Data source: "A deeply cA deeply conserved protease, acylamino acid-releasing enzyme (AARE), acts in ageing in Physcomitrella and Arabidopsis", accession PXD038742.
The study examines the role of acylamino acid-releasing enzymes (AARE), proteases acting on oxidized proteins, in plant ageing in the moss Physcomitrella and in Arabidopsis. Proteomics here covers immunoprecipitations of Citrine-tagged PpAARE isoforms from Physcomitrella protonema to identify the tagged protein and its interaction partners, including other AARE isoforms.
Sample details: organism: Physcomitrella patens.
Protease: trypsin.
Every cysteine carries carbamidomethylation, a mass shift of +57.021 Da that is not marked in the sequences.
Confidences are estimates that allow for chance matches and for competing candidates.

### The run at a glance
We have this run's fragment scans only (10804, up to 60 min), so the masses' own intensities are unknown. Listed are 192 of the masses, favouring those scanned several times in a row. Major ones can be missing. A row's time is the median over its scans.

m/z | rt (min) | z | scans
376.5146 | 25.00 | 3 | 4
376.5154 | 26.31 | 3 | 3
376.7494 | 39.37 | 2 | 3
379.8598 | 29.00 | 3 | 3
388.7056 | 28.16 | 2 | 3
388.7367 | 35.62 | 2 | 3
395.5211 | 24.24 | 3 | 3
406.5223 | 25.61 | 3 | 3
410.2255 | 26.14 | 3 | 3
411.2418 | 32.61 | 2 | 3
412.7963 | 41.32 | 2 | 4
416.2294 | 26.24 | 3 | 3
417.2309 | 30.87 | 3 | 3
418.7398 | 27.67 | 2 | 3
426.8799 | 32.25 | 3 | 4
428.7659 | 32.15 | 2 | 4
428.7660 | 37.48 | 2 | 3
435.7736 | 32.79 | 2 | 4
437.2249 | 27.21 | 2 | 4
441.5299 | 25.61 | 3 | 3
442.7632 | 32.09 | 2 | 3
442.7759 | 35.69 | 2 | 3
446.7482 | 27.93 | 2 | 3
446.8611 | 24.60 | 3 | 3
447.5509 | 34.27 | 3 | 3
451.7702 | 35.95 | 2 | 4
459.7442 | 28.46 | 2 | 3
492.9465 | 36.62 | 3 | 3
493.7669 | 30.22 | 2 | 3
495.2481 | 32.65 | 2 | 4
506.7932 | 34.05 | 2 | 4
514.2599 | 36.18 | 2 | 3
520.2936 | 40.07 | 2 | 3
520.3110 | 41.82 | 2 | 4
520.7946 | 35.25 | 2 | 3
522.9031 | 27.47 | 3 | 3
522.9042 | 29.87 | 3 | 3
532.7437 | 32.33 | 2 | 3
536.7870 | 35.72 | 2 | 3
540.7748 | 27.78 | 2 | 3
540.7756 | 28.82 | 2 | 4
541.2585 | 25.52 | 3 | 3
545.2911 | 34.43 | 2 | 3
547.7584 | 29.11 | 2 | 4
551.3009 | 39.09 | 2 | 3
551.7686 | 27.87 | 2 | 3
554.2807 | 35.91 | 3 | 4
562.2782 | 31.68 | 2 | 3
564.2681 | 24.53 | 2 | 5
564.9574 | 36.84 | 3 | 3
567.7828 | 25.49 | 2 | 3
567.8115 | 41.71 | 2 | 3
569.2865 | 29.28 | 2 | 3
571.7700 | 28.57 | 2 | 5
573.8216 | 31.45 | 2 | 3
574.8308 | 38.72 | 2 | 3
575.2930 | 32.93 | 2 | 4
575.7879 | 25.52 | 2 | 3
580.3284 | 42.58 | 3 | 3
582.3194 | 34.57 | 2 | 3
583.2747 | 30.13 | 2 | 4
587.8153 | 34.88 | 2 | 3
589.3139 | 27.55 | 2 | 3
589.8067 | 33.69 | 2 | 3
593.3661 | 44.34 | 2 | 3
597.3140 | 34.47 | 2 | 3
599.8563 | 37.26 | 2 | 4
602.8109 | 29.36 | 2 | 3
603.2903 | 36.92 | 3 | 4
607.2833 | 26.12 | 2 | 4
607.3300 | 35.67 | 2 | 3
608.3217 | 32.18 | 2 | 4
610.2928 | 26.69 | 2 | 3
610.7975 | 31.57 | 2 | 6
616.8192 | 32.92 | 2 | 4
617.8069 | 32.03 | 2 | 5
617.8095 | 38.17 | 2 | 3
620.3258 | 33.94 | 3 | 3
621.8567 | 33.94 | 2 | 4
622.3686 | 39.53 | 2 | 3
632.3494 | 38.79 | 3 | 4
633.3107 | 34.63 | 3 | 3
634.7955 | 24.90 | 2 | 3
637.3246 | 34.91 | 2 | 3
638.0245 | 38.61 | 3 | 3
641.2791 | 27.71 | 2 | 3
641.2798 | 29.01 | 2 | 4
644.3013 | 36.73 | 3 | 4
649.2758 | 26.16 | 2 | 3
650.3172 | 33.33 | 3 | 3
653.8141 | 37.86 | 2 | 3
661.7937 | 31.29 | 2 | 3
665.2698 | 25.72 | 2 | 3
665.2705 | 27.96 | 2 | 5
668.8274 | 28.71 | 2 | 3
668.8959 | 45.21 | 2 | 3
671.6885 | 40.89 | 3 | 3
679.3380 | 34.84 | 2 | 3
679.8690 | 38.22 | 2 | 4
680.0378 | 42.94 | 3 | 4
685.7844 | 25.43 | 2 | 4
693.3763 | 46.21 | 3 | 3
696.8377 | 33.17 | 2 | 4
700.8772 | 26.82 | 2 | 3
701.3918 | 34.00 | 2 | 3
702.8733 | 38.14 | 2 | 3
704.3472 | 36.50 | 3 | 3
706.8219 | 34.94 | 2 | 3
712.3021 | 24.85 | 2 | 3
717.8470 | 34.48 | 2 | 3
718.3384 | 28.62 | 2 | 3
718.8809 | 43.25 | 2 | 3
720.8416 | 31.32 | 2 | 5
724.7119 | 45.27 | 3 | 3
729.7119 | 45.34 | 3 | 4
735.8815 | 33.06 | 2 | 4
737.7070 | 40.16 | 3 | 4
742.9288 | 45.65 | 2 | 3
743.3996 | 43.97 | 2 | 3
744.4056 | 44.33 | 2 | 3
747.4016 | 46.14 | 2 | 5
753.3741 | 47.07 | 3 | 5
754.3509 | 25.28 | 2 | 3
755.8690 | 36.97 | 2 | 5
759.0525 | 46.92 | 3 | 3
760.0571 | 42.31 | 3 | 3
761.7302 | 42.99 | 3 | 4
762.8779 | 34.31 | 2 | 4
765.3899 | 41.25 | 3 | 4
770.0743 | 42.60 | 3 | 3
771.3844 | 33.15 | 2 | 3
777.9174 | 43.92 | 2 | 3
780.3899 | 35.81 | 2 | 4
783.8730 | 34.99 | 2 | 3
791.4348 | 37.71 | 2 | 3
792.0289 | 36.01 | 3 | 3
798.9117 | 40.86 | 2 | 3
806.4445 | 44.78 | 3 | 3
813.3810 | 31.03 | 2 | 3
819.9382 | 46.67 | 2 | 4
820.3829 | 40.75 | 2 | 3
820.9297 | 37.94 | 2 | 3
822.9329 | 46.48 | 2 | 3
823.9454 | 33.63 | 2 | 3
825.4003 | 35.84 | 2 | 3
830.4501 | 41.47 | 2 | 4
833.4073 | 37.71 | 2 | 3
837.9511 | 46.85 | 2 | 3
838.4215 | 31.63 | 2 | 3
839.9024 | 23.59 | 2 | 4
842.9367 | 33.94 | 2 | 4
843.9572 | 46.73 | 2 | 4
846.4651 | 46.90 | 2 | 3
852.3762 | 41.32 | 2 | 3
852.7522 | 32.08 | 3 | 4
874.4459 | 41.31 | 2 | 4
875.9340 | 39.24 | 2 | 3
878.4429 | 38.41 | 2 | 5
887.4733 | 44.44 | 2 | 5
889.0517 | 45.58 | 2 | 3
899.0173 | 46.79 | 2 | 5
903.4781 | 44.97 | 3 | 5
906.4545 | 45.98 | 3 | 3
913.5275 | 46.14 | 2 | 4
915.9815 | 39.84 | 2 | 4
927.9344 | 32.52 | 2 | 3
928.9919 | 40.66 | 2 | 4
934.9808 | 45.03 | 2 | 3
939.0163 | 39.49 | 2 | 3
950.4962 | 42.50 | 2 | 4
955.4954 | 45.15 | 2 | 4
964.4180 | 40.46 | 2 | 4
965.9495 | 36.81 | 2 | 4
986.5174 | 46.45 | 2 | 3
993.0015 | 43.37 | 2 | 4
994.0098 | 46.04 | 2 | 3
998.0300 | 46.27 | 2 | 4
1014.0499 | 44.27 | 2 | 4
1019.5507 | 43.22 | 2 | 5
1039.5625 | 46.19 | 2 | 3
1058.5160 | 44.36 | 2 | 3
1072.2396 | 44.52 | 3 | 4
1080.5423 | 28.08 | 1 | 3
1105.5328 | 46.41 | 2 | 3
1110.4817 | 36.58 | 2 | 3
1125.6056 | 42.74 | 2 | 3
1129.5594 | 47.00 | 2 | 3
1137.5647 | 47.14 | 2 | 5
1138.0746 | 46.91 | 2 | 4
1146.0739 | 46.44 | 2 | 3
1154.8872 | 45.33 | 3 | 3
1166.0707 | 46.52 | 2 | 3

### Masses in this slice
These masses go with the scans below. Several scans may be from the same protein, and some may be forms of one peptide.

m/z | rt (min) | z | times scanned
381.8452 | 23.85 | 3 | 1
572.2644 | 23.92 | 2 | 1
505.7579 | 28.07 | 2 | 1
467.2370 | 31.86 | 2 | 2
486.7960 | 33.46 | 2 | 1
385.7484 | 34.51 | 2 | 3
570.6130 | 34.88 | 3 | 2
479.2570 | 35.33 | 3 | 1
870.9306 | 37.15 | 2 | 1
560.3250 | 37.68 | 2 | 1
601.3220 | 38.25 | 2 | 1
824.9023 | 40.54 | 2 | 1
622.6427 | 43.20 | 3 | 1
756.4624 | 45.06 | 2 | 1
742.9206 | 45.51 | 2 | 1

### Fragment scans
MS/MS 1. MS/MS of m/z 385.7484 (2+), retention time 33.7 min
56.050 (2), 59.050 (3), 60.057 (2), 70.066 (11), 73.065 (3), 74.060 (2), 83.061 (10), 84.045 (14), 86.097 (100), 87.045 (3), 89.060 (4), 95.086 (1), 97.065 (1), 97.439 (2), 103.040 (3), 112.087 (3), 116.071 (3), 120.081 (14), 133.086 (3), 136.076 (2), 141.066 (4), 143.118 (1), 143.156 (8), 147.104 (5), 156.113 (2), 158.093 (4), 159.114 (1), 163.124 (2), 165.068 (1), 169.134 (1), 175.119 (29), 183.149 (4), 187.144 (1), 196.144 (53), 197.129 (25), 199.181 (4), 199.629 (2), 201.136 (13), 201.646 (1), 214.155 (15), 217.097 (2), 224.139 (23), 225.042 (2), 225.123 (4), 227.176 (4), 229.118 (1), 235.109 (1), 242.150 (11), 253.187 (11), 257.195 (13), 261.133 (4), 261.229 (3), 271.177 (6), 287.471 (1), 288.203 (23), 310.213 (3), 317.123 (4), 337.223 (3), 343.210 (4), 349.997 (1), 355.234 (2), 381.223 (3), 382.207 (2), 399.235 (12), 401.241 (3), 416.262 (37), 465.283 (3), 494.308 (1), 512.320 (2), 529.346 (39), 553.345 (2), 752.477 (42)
Peak annotations:
| m/z | ion |
|---|---|
| 175.119 | y1 |
| 288.203 | y2 |
| 416.262 | y4 |
| 529.346 | y5 |
| 242.150 | b3 |
| 355.234 | b4 |
| 158.093 | y1-NH3 |
| 271.177 | y2-NH3 |
| 399.235 | y4-NH3 |
| 512.320 | y5-NH3 |
| 224.139 | b3-H2O |
| 337.223 | b4-H2O |
| 465.283 | b6-H2O |
| 214.155 | a3 |
| 199.181 | internal LI-CO |
| 227.176 | internal LI |
| 86.097 | imm L/I |
| 112.087 | imm R-NH3 |
Proposed sequence: AGLIGALR
Reliability: strong
Other possibilities: none
From: Kinesin motor domain-containing protein (LOC112289045, A0A7I4ADJ6, Physcomitrium patens)

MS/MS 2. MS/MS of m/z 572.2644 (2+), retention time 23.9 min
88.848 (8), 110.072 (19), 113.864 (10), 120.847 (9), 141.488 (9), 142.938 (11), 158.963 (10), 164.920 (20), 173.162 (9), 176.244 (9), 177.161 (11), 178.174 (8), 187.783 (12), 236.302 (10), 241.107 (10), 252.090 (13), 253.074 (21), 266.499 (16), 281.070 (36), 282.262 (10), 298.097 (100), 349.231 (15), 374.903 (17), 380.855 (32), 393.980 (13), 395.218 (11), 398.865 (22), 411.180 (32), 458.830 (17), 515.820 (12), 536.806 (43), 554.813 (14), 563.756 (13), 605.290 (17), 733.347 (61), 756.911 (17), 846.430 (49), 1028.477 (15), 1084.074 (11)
Peak annotations:
| m/z | ion |
|---|---|
| 605.290 | y5 |
| 733.347 | y6 |
| 846.430 | y7 |
| 298.097 | b2 |
| 411.180 | b3 |
| 563.756 | precursor-NH3^2+ |
| 110.072 | imm H |
Proposed sequence: CHIQTEAER
Reliability: strong
Other possibilities: none
From: (S)-2-hydroxy-acid oxidase (LOC112296042, A9SRU3, Physcomitrium patens)

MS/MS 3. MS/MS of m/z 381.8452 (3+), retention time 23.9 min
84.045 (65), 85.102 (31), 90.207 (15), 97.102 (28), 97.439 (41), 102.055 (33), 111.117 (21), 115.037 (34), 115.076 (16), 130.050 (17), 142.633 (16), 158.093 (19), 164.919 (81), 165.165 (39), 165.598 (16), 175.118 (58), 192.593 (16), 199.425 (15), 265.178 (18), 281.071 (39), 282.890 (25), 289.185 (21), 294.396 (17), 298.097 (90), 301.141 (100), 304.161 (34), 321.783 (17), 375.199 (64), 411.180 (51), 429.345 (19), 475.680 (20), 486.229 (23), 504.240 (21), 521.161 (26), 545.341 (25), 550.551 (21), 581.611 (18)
Peak annotations:
| m/z | ion |
|---|---|
| 175.118 | y1 |
| 304.161 | y2 |
| 375.199 | y3 |
| 504.240 | y4 |
| 298.097 | b2 |
| 411.180 | b3 |
| 158.093 | y1-NH3 |
| 486.229 | y4-H2O |
| 84.045 | imm E-H2O |
| 102.055 | imm E |
Proposed sequence: CHIQTEAER
Reliability: very strong
Other possibilities: none
From: (S)-2-hydroxy-acid oxidase (LOC112296042, A9SRU3, Physcomitrium patens)

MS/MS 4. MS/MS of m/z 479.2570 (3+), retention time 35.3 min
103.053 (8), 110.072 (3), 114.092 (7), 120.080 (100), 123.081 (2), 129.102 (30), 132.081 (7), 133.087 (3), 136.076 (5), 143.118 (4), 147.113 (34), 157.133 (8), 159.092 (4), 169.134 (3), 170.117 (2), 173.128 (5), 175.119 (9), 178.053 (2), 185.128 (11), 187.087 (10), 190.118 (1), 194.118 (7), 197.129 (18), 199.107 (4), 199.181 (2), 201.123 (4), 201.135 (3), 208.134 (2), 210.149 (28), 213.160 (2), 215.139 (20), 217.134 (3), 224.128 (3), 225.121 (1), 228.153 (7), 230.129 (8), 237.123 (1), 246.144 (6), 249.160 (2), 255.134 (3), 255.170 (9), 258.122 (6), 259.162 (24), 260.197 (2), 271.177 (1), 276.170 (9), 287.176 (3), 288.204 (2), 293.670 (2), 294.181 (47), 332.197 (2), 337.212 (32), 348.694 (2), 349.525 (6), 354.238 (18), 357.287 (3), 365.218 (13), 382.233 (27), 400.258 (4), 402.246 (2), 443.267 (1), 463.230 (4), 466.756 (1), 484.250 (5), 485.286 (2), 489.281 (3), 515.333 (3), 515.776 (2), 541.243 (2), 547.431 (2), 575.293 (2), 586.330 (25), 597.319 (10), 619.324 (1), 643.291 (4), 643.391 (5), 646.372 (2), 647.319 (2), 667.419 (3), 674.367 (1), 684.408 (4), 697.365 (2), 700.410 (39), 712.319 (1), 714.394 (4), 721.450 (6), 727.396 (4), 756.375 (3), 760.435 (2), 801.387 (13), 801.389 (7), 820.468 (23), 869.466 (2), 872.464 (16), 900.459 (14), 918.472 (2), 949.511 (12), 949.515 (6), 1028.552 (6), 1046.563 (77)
Peak annotations:
| m/z | ion |
|---|---|
| 147.113 | y1 |
| 400.258 | y4 |
| 820.468 | y7 |
| 949.511 | y8 |
| 1046.563 | y9 |
| 349.525 | y9^3+ |
| 597.319 | y10^2+ |
| 129.102 | y1-H2O |
| 1028.552 | y9-H2O |
| 225.121 | b2-H2O |
| 215.139 | a2 |
| 484.250 | internal PETR |
| 647.319 | internal PETRY |
| 120.080 | imm F |
| 136.076 | imm Y |
Proposed sequence: EIFPETRYPGVK
Reliability: strong
Other possibilities: none
From: DUF1731 domain-containing protein (A0A7I4E3K8, Physcomitrium patens)

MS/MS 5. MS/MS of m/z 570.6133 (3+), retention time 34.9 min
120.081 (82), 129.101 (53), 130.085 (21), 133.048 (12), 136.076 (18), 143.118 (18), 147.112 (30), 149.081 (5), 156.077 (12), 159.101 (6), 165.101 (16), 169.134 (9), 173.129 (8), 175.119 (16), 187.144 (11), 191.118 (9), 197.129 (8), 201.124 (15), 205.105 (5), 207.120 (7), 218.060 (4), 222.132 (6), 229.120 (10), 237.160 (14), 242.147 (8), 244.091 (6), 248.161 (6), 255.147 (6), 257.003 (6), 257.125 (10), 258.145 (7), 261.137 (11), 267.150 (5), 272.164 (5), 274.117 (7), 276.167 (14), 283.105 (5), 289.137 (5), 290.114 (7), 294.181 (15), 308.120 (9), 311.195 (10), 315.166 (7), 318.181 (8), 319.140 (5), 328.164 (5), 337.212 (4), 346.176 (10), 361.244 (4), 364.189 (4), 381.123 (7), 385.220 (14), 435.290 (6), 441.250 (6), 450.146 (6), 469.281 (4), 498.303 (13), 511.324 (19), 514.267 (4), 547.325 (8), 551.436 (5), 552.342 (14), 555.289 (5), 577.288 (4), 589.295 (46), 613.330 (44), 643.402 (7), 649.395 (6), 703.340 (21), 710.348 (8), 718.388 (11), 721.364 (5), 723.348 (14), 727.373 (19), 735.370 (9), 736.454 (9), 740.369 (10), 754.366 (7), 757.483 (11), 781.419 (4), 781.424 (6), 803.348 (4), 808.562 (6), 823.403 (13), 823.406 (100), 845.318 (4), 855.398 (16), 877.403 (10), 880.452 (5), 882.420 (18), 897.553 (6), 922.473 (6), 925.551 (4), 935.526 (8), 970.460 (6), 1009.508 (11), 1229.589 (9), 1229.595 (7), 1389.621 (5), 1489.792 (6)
Peak annotations:
| m/z | ion |
|---|---|
| 147.112 | y1 |
| 294.181 | y2 |
| 441.250 | y3 |
| 555.289 | y4 |
| 740.369 | y6 |
| 855.398 | y7 |
| 385.220 | b3 |
| 498.303 | b4 |
| 613.330 | b5 |
| 727.373 | b6 |
| 364.189 | b6^2+ |
| 970.460 | b8 |
| 129.101 | y1-H2O |
| 130.085 | y1-NH3 |
| 723.348 | y6-NH3 |
| 710.348 | b6-NH3 |
| 319.140 | internal GNF |
| 120.081 | imm F |
Proposed sequence: LRDLDNQDQGNFFK
Reliability: very strong
Other possibilities: none
From: Peptidase M50 domain-containing protein (LOC112276841, A0A2K1IGR6, Physcomitrium patens)

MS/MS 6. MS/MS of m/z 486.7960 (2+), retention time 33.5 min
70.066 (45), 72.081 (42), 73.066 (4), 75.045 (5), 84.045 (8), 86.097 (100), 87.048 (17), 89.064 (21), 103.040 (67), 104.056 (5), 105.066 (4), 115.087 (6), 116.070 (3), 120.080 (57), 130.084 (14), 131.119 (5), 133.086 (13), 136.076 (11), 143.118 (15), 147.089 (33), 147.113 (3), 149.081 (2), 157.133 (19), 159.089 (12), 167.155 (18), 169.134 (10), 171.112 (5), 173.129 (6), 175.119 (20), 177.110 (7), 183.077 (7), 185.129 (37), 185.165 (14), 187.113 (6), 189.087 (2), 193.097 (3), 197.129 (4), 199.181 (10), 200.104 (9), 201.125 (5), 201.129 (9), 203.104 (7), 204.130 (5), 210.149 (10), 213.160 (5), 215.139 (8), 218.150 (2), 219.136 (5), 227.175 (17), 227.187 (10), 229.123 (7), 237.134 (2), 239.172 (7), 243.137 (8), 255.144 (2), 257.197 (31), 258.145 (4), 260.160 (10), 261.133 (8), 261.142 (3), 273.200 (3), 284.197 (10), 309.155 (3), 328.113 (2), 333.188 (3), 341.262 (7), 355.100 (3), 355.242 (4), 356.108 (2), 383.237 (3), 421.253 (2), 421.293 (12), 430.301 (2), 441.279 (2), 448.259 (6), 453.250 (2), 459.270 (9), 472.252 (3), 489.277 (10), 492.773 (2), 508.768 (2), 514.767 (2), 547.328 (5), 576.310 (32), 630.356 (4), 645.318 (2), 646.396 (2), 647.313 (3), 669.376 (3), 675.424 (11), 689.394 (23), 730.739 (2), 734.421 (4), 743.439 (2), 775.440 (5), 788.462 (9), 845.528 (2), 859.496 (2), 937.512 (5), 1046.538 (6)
Peak annotations:
| m/z | ion |
|---|---|
| 175.119 | y1 |
| 333.188 | y3 |
| 489.277 | y5 |
| 576.310 | y6 |
| 689.394 | y7 |
| 788.462 | y8 |
| 859.496 | y9 |
| 185.129 | b2 |
| 284.197 | b3 |
| 472.252 | y5-NH3 |
| 421.253 | y9-H2O^2+ |
| 157.133 | a2 |
| 258.145 | internal ISG |
| 72.081 | imm V |
| 86.097 | imm L/I |
Proposed sequence: LAVISGVGTR
Reliability: very strong
Other possibilities: none
From: Elongator complex protein 3 (LOC112295639, A0A2K1J033, Physcomitrium patens)

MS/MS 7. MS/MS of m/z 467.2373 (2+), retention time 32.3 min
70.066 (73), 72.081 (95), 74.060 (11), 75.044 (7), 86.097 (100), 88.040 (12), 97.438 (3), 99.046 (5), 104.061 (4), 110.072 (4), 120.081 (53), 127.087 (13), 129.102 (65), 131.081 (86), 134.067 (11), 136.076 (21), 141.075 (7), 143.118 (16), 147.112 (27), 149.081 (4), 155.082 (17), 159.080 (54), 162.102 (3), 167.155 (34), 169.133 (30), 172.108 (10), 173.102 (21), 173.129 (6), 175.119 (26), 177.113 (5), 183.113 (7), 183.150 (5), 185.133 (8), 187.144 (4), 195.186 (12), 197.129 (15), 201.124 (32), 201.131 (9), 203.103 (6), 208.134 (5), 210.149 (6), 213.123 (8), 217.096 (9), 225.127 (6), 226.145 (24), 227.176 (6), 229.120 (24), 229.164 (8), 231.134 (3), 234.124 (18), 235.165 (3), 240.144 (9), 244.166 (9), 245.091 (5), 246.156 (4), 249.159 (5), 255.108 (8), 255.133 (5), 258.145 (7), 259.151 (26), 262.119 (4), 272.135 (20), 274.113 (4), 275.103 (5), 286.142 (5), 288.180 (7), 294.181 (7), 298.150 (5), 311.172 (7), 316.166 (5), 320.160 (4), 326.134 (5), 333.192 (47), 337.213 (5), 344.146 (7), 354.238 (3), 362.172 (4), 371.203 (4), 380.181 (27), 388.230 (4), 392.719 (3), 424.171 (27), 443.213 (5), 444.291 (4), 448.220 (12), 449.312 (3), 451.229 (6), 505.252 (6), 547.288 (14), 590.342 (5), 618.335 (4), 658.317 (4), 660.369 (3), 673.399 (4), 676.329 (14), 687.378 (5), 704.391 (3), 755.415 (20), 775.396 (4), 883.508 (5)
Peak annotations:
| m/z | ion |
|---|---|
| 147.112 | y1 |
| 333.192 | y2 |
| 448.220 | y3 |
| 547.288 | y4 |
| 676.329 | y5 |
| 775.396 | y6 |
| 258.145 | b3 |
| 129.102 | y1-H2O |
| 316.166 | y2-NH3 |
| 658.317 | y5-H2O |
| 131.081 | a2 |
| 326.134 | internal EVD-H2O |
| 344.146 | internal EVD |
| 443.213 | internal VEVD |
| 72.081 | imm V |
| 88.040 | imm D |
Proposed sequence: SAVEVDWK
Reliability: very strong
Other possibilities: none
From: Rhodanese domain-containing protein (LOC112292707, A0A2K1JBZ1, Physcomitrium patens)

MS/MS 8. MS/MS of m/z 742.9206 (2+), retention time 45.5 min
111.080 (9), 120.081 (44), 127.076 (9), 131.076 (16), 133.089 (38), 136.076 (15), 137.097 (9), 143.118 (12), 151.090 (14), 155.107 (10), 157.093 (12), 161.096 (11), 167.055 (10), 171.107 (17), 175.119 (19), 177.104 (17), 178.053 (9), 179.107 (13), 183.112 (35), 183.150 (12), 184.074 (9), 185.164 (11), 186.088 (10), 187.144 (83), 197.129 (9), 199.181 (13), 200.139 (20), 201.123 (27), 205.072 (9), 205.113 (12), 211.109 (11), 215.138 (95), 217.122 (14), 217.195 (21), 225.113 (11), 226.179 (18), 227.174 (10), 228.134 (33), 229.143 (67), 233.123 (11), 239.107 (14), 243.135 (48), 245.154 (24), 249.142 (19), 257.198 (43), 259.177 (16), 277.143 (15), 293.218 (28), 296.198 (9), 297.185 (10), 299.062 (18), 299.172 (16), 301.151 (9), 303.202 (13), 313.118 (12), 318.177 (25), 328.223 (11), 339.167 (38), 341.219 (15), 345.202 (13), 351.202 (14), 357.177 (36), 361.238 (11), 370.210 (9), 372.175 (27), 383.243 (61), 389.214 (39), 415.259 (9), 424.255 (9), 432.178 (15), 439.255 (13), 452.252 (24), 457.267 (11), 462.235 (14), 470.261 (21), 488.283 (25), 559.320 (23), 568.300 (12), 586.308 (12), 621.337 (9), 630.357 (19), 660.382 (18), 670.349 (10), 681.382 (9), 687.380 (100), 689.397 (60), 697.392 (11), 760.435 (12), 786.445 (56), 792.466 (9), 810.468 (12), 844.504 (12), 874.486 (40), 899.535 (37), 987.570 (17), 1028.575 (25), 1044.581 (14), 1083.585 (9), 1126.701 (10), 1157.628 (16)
Peak annotations:
| m/z | ion |
|---|---|
| 318.177 | y3 |
| 389.214 | y4 |
| 488.283 | y5 |
| 559.320 | y6 |
| 630.357 | y7 |
| 687.380 | y8 |
| 786.445 | y9 |
| 899.535 | y10 |
| 1028.575 | y11 |
| 1157.628 | y12 |
| 215.138 | b2 |
| 328.223 | b3 |
| 457.267 | b4 |
| 586.308 | b5 |
| 301.151 | y3-NH3 |
| 670.349 | y8-NH3 |
| 197.129 | b2-H2O |
| 439.255 | b4-H2O |
| 568.300 | b5-H2O |
| 681.382 | b6-H2O |
| 187.144 | a2 |
| 228.134 | internal VGA |
| 299.172 | internal VGAA |
| 341.219 | internal LVGA |
| 372.175 | internal LEE |
Proposed sequence: TLLEELVGAAVANGK
Reliability: very strong
Other possibilities: none
From: THO complex subunit 1 (LOC112278897, A0A2K1L077, Physcomitrium patens)

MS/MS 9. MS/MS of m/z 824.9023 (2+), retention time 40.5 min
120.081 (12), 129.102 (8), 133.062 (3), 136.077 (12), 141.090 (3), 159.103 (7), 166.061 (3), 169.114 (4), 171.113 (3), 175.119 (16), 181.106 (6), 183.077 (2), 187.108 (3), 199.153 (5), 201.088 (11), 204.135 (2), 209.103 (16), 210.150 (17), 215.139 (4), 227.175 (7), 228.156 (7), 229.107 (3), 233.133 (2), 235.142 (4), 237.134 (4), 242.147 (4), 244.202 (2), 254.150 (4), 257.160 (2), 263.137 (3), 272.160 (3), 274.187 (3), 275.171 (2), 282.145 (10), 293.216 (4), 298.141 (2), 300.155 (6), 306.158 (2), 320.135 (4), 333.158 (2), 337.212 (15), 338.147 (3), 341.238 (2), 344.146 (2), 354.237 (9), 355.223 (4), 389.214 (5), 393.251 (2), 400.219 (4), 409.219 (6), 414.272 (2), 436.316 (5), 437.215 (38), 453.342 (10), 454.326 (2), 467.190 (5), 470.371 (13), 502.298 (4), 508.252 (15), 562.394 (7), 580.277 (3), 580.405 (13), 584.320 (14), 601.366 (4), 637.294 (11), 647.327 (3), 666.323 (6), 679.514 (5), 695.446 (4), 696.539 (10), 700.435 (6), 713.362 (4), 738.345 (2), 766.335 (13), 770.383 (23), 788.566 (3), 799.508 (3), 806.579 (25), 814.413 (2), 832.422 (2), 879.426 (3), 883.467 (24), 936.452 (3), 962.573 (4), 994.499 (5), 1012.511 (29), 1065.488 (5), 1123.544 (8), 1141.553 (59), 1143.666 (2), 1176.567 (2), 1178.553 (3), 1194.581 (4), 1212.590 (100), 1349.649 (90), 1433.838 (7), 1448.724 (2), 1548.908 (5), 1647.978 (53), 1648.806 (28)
Peak annotations:
| m/z | ion |
|---|---|
| 175.119 | y1 |
| 274.187 | y2 |
| 584.320 | y4 |
| 713.362 | y5 |
| 770.383 | y6 |
| 883.467 | y7 |
| 1012.511 | y8 |
| 1141.553 | y9 |
| 1212.590 | y10 |
| 1349.649 | y11 |
| 1448.724 | y12 |
| 201.088 | b2 |
| 300.155 | b3 |
| 437.215 | b4 |
| 508.252 | b5 |
| 637.294 | b6 |
| 766.335 | b7 |
| 879.426 | b8 |
| 1065.488 | b10 |
| 257.160 | y2-NH3 |
| 994.499 | y8-H2O |
| 1123.544 | y9-H2O |
| 1194.581 | y10-H2O |
| 666.323 | y11-H2O^2+ |
| 183.077 | b2-H2O |
| 282.145 | b3-H2O |
| 272.160 | a3 |
| 409.219 | a4 |
| 738.345 | a7 |
| 1648.806 | precursor |
| 171.113 | internal LG |
| 187.108 | internal SV |
| 209.103 | internal HA |
| 237.134 | internal VH |
| 263.137 | internal YV |
| 320.135 | internal HAE-H2O |
| 338.147 | internal HAE |
| 467.190 | internal HAEE |
| 120.081 | imm F |
| 136.077 | imm Y |
Proposed sequence: (ac)-ASVHAEELGEFYVR
Reliability: very strong
Other possibilities: none
From: Mago nashi (LOC112275078, Q5EIU7, Physcomitrium patens)

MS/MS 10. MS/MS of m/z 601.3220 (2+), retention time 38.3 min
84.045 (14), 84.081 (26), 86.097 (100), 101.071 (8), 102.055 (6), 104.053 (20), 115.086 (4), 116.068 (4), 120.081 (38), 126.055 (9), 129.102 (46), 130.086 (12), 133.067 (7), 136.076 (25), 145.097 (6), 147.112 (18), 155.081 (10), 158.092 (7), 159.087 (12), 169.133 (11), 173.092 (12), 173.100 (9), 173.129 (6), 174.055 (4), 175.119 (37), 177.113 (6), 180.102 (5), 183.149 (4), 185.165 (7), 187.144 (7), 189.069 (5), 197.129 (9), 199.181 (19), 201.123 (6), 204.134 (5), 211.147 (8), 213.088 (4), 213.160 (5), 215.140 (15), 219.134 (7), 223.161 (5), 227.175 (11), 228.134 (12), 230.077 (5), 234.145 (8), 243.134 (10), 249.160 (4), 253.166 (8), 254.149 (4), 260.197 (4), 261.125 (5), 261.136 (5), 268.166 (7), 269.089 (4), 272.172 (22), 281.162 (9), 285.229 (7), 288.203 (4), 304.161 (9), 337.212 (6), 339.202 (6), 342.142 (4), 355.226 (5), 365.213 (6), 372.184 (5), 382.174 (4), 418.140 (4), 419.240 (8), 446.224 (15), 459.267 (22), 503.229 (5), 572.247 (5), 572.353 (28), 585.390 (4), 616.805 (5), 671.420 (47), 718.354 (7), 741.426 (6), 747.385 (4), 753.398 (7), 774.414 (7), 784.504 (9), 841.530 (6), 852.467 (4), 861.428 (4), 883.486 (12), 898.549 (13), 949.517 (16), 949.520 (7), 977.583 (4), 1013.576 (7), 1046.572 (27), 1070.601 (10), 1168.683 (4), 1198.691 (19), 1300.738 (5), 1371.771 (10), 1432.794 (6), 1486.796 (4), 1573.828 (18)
Peak annotations:
| m/z | ion |
|---|---|
| 175.119 | y1 |
| 288.203 | y2 |
| 459.267 | y4 |
| 572.353 | y5 |
| 671.420 | y6 |
| 784.504 | y7 |
| 841.530 | y8 |
| 898.549 | y9 |
| 1013.576 | y10 |
| 1070.601 | y11 |
| 189.069 | b2 |
| 418.140 | b5 |
| 158.092 | y1-NH3 |
| 228.134 | internal GGI |
| 230.077 | internal GDG |
| 86.097 | imm L/I |
| 104.053 | imm M |
Proposed sequence: MGDGGIVIGNLR
Reliability: very strong
Other possibilities: none
From: Peptidase M50 domain-containing protein (LOC112276841, A0A2K1IGR6, Physcomitrium patens)

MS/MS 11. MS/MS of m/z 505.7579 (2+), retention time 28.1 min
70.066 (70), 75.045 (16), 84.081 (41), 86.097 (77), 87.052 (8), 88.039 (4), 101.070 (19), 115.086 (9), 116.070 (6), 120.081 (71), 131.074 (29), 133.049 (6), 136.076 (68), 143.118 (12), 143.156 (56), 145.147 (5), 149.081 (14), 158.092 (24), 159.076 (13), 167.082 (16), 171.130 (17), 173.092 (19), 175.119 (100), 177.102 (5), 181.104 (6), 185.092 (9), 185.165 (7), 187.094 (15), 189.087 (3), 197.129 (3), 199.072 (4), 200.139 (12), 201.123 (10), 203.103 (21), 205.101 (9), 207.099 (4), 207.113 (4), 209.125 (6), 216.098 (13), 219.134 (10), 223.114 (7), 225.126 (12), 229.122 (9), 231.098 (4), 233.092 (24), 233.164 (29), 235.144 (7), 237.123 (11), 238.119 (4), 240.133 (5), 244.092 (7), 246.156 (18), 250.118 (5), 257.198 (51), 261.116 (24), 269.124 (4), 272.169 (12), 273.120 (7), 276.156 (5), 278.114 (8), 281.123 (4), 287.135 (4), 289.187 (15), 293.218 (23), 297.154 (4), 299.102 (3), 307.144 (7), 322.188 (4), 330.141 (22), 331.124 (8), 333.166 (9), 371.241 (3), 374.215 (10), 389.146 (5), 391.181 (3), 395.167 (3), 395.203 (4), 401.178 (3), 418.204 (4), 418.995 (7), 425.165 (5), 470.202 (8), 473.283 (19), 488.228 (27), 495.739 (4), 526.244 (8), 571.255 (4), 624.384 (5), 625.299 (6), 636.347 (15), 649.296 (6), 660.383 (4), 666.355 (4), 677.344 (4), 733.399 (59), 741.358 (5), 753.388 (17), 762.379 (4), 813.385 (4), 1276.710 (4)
Peak annotations:
| m/z | ion |
|---|---|
| 175.119 | y1 |
| 246.156 | y2 |
| 374.215 | y3 |
| 473.283 | y4 |
| 636.347 | y5 |
| 733.399 | y6 |
| 278.114 | b2 |
| 158.092 | y1-NH3 |
| 250.118 | a2 |
| 70.066 | imm P |
| 101.070 | imm Q |
| 136.076 | imm Y |
Proposed sequence: YNPYVQAR
Reliability: very strong
Other possibilities: none
From: Elongator complex protein 3 (LOC112295639, A0A2K1J033, Physcomitrium patens)

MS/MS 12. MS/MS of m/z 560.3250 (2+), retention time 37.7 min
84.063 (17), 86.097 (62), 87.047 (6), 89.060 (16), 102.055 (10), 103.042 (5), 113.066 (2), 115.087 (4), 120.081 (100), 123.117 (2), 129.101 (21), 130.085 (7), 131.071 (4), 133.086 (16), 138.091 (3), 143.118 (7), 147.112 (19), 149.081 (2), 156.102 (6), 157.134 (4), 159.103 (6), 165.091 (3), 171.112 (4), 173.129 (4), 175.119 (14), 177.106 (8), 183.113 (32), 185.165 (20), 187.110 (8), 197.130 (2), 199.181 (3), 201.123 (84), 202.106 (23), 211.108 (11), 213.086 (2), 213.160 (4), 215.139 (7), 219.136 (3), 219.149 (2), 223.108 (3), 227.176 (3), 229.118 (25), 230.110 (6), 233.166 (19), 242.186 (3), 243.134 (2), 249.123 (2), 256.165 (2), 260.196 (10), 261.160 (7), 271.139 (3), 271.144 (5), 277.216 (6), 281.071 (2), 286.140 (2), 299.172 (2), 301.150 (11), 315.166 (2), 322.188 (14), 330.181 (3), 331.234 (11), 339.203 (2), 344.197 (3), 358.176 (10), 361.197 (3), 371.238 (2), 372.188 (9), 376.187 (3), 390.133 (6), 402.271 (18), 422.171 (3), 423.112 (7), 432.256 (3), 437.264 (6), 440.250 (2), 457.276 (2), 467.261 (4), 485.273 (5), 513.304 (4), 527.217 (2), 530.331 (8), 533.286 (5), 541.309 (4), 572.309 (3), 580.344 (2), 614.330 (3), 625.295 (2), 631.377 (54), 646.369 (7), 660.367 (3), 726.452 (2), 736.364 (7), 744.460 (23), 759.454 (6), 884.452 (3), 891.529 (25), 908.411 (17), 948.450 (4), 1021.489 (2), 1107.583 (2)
Peak annotations:
| m/z | ion |
|---|---|
| 147.112 | y1 |
| 260.196 | y2 |
| 331.234 | y3 |
| 402.271 | y4 |
| 530.331 | y5 |
| 631.377 | y6 |
| 744.460 | y7 |
| 891.529 | y8 |
| 229.118 | b2 |
| 376.187 | b3 |
| 129.101 | y1-H2O |
| 130.085 | y1-NH3 |
| 242.186 | y2-H2O |
| 513.304 | y5-NH3 |
| 726.452 | y7-H2O |
| 437.264 | y8-H2O^2+ |
| 211.108 | b2-H2O |
| 358.176 | b3-H2O |
| 572.309 | b5-H2O |
| 102.055 | a1 |
| 201.123 | a2 |
| 197.130 | internal LT-H2O |
| 215.139 | internal LT |
| 233.166 | internal FL-CO |
| 256.165 | internal AAL |
| 261.160 | internal FL |
| 271.139 | internal QAA |
| 301.150 | internal TQA |
| 372.188 | internal TQAA |
| 86.097 | imm L/I |
| 120.081 | imm F |
Proposed sequence: EVFLTQAALK
Reliability: very strong
Other possibilities: none
From: Mago nashi (LOC112275078, Q5EIU7, Physcomitrium patens)

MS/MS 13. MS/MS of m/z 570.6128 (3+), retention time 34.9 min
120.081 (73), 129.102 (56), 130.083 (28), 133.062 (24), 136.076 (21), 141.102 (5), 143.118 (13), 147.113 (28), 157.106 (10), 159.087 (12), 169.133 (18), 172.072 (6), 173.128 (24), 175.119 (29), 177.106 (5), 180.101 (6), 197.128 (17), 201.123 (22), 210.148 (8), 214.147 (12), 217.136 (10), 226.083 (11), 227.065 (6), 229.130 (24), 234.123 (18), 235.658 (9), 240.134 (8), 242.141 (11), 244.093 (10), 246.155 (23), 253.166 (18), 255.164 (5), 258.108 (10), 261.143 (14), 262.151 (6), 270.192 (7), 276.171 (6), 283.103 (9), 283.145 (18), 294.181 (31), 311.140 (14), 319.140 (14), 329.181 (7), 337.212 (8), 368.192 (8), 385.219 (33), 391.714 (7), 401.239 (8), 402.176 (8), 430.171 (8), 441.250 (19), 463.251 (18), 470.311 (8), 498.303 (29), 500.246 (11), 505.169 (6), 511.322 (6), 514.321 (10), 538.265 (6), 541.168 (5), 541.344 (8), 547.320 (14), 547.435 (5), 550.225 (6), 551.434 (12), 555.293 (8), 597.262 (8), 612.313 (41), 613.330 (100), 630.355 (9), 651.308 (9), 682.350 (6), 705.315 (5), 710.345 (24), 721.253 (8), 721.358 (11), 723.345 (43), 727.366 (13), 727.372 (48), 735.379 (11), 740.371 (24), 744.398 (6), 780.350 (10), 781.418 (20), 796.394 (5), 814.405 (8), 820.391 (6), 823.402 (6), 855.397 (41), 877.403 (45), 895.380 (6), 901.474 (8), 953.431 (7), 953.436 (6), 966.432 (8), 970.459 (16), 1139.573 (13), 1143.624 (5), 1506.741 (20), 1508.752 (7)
The same precursor as scan 5 and at about the same time. The peaks in common include that scan's b6, b8, y1, y2, y3, y4, y6 and y7.
Peak annotations:
| m/z | ion |
|---|---|
| 147.113 | y1 |
| 294.181 | y2 |
| 441.250 | y3 |
| 555.293 | y4 |
| 612.313 | y5 |
| 740.371 | y6 |
| 855.397 | y7 |
| 270.192 | b2 |
| 385.219 | b3 |
| 498.303 | b4 |
| 613.330 | b5 |
| 727.372 | b6 |
| 970.459 | b8 |
| 129.102 | y1-H2O |
| 276.171 | y2-H2O |
| 538.265 | y4-NH3 |
| 723.345 | y6-NH3 |
| 966.432 | y8-NH3 |
| 253.166 | b2-NH3 |
| 368.192 | b3-NH3 |
| 710.345 | b6-NH3 |
| 953.431 | b8-NH3 |
| 470.311 | a4 |
| 319.140 | internal GNF |
| 500.246 | internal RDLD |
| 120.081 | imm F |
Proposed sequence: LRDLDNQDQGNFFK
Reliability: very strong
Other possibilities: none
From: Peptidase M50 domain-containing protein (LOC112276841, A0A2K1IGR6, Physcomitrium patens)

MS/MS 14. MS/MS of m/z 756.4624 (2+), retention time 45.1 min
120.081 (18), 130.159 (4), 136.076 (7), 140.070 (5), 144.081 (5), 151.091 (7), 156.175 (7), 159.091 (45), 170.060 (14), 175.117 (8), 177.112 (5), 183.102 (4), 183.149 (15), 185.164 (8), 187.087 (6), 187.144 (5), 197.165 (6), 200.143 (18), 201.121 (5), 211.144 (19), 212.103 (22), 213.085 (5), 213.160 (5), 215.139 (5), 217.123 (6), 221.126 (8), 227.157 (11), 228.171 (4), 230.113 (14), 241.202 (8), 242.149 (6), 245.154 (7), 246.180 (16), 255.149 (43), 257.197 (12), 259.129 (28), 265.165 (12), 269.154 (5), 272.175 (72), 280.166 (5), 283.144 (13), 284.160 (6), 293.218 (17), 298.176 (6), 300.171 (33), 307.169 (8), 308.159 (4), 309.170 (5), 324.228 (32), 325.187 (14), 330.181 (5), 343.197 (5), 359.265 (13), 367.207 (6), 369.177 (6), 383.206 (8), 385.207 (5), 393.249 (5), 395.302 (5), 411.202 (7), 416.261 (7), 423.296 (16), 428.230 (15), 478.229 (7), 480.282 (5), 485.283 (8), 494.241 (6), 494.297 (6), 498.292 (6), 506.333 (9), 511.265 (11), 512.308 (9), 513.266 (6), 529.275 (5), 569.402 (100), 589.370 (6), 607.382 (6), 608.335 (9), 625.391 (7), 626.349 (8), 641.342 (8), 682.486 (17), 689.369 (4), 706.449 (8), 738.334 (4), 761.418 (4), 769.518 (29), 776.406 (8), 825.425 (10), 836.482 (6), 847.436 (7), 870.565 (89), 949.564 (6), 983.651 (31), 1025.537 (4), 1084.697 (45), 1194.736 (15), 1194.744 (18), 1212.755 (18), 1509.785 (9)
Peak annotations:
| m/z | ion |
|---|---|
| 246.180 | y2 |
| 359.265 | y3 |
| 569.402 | y5 |
| 682.486 | y6 |
| 769.518 | y7 |
| 870.565 | y8 |
| 983.651 | y9 |
| 1084.697 | y10 |
| 1212.755 | y11 |
| 300.171 | b2 |
| 428.230 | b3 |
| 529.275 | b4 |
| 228.171 | y2-H2O |
| 1194.744 | y11-H2O |
| 411.202 | b3-NH3 |
| 511.265 | b4-H2O |
| 272.175 | a2 |
| 183.149 | internal LP-CO |
| 185.164 | internal LV-CO |
| 187.144 | internal TI-CO |
| 201.121 | internal SL |
| 211.144 | internal LP |
| 212.103 | internal QT-H2O |
| 213.160 | internal LV |
| 215.139 | internal TI |
| 230.113 | internal QT |
| 242.149 | internal LQ |
| 280.166 | internal SLP-H2O |
| 298.176 | internal SLP |
| 324.228 | internal LPI |
| 325.187 | internal LQT-H2O |
| 343.197 | internal LQT |
| 423.296 | internal PILV |
| 159.091 | imm W |
Proposed sequence: WLQTITSLPILVK
Reliability: very strong
Other possibilities: none
From: (S)-2-hydroxy-acid oxidase (LOC112296042, A9SRU3, Physcomitrium patens)

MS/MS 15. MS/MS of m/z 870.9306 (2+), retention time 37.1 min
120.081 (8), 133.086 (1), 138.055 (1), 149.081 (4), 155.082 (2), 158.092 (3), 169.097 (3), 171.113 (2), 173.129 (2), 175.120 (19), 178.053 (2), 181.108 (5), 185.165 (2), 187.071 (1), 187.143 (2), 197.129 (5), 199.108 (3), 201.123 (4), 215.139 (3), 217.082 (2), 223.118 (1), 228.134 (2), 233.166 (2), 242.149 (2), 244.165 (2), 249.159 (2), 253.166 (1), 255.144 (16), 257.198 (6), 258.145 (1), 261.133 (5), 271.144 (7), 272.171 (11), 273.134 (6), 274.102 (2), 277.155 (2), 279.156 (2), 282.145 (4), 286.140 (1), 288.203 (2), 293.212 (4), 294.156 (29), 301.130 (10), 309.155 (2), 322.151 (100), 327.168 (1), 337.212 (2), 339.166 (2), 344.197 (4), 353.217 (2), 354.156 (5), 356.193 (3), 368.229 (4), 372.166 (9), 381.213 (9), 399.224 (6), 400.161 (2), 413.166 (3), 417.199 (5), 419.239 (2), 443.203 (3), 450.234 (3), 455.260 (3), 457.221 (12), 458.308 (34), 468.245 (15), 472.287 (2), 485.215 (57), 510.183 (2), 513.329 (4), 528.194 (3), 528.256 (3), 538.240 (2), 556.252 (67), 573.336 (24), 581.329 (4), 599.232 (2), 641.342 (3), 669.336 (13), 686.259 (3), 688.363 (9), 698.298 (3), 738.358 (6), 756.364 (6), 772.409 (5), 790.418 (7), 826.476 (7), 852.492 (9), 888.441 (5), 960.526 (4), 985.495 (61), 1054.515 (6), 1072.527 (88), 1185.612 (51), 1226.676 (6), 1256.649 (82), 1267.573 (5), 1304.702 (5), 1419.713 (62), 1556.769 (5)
Peak annotations:
| m/z | ion |
|---|---|
| 175.120 | y1 |
| 288.203 | y2 |
| 458.308 | y4 |
| 573.336 | y5 |
| 688.363 | y6 |
| 888.441 | y8 |
| 985.495 | y9 |
| 1072.527 | y10 |
| 1185.612 | y11 |
| 1256.649 | y12 |
| 1419.713 | y13 |
| 1556.769 | y14 |
| 322.151 | b3 |
| 485.215 | b4 |
| 556.252 | b5 |
| 669.336 | b6 |
| 756.364 | b7 |
| 158.092 | y1-NH3 |
| 1054.515 | y10-H2O |
| 528.256 | y10-NH3^2+ |
| 538.240 | b5-H2O |
| 738.358 | b7-H2O |
| 294.156 | a3 |
| 457.221 | a4 |
| 641.342 | a6 |
| 169.097 | internal PA |
| 171.113 | internal AV |
| 173.129 | internal IS-CO |
| 187.071 | internal DA |
| 201.123 | internal IS |
| 273.134 | internal HY-CO |
| 286.140 | internal DAV |
| 301.130 | internal HY |
| 372.166 | internal AHY |
| 399.224 | internal DAVI |
| 413.166 | internal PAED |
| 443.203 | internal AHYA |
| 528.194 | internal PAEDD |
| 599.232 | internal PAEDDA |
Proposed sequence: (ac)-AAHYAISPAEDDAVIR
Reliability: very strong
Other possibilities: none
From: THO complex subunit 7 (LOC112292091, A9TN93, Physcomitrium patens)

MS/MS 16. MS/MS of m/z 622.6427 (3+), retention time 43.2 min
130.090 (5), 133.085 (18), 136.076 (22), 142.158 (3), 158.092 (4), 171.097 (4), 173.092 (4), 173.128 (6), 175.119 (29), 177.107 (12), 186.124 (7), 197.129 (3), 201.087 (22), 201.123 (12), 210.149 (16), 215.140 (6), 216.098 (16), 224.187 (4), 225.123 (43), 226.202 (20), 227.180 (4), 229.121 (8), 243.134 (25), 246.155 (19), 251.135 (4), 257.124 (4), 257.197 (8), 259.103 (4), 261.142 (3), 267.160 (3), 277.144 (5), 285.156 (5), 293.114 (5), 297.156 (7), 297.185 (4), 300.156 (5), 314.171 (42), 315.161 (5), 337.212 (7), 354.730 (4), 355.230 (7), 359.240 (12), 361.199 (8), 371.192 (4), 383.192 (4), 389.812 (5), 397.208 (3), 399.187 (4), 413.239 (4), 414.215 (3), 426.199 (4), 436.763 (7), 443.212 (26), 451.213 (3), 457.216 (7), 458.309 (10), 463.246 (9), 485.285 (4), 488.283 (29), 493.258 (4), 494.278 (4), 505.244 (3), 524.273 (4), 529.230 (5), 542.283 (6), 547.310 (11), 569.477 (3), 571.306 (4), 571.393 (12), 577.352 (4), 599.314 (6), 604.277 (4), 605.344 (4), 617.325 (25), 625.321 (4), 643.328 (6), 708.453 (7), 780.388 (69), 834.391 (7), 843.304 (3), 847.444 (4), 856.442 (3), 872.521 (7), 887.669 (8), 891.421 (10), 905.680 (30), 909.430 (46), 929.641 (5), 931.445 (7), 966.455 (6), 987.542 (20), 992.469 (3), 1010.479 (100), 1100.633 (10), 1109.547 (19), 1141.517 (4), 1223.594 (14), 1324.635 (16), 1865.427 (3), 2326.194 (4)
Peak annotations:
| m/z | ion |
|---|---|
| 175.119 | y1 |
| 246.155 | y2 |
| 359.240 | y3 |
| 488.283 | y4 |
| 617.325 | y5 |
| 780.388 | y6 |
| 909.430 | y7 |
| 1010.479 | y8 |
| 1109.547 | y9 |
| 1223.594 | y10 |
| 1324.635 | y11 |
| 243.134 | b2 |
| 314.171 | b3 |
| 443.212 | b4 |
| 542.283 | b5 |
| 643.328 | b6 |
| 856.442 | b8 |
| 158.092 | y1-NH3 |
| 599.314 | y5-H2O |
| 891.421 | y7-H2O |
| 992.469 | y8-H2O |
| 225.123 | b2-H2O |
| 524.273 | b5-H2O |
| 625.321 | b6-H2O |
| 215.140 | a2 |
| 173.092 | internal AE-CO |
| 173.128 | internal VT-CO |
| 201.087 | internal AE |
| 201.123 | internal VT |
| 216.098 | internal TN |
| 293.114 | internal EY |
| 300.156 | internal AEV |
| 413.239 | internal IAEV |
| 136.076 | imm Y |
Proposed sequence: (ac)-SIAEVTNVTEYEELAR
Reliability: very strong
Other possibilities: none
From: (S)-2-hydroxy-acid oxidase (LOC112296042, A9SRU3, Physcomitrium patens)

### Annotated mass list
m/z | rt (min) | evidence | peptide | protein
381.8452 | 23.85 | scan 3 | CHIQTEAER | (S)-2-hydroxy-acid oxidase (A9SRU3)
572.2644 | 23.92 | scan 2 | CHIQTEAER | (S)-2-hydroxy-acid oxidase (A9SRU3)
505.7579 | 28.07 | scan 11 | YNPYVQAR | Elongator complex protein 3 (A0A2K1J033)
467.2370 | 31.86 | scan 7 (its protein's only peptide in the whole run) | SAVEVDWK | Rhodanese domain-containing protein (A0A2K1JBZ1) (rests on one peptide)
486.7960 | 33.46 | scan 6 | LAVISGVGTR | Elongator complex protein 3 (A0A2K1J033)
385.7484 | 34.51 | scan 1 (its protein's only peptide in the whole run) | AGLIGALR | Kinesin motor domain-containing protein (A0A7I4ADJ6) (rests on one peptide)
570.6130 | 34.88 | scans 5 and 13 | LRDLDNQDQGNFFK | Peptidase M50 domain-containing protein (A0A2K1IGR6)
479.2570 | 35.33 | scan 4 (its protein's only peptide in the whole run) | EIFPETRYPGVK | DUF1731 domain-containing protein (A0A7I4E3K8) (rests on one peptide)
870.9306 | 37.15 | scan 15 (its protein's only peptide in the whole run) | (ac)-AAHYAISPAEDDAVIR | THO complex subunit 7 (A9TN93) (rests on one peptide)
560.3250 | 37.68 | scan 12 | EVFLTQAALK | Mago nashi (Q5EIU7)
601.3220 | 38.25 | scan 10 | MGDGGIVIGNLR | Peptidase M50 domain-containing protein (A0A2K1IGR6)
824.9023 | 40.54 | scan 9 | (ac)-ASVHAEELGEFYVR | Mago nashi (Q5EIU7)
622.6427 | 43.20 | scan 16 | (ac)-SIAEVTNVTEYEELAR | (S)-2-hydroxy-acid oxidase (A9SRU3)
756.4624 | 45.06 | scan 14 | WLQTITSLPILVK | (S)-2-hydroxy-acid oxidase (A9SRU3)
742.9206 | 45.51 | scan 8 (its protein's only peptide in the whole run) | TLLEELVGAAVANGK | THO complex subunit 1 (A0A2K1L077) (rests on one peptide)

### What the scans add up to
- Scans 2, 3, 14 and 16: 3 peptides of (S)-2-hydroxy-acid oxidase (LOC112296042, A9SRU3, Physcomitrium patens). These scans cover residues 2-17, 221-233 and 355-363 of its 368 residues.
- Scans 5, 10 and 13: 2 peptides of Peptidase M50 domain-containing protein (LOC112276841, A0A2K1IGR6, Physcomitrium patens). These scans cover residues 136-149 and 199-210 of its 572 residues.
- Scans 6 and 11: 2 peptides of Elongator complex protein 3 (LOC112295639, A0A2K1J033, Physcomitrium patens). These scans cover residues 162-169 and 538-547 of its 569 residues.
- Scans 9 and 12: 2 peptides of Mago nashi (LOC112275078, Q5EIU7, Physcomitrium patens). These scans cover residues 2-15 and 56-65 of its 153 residues.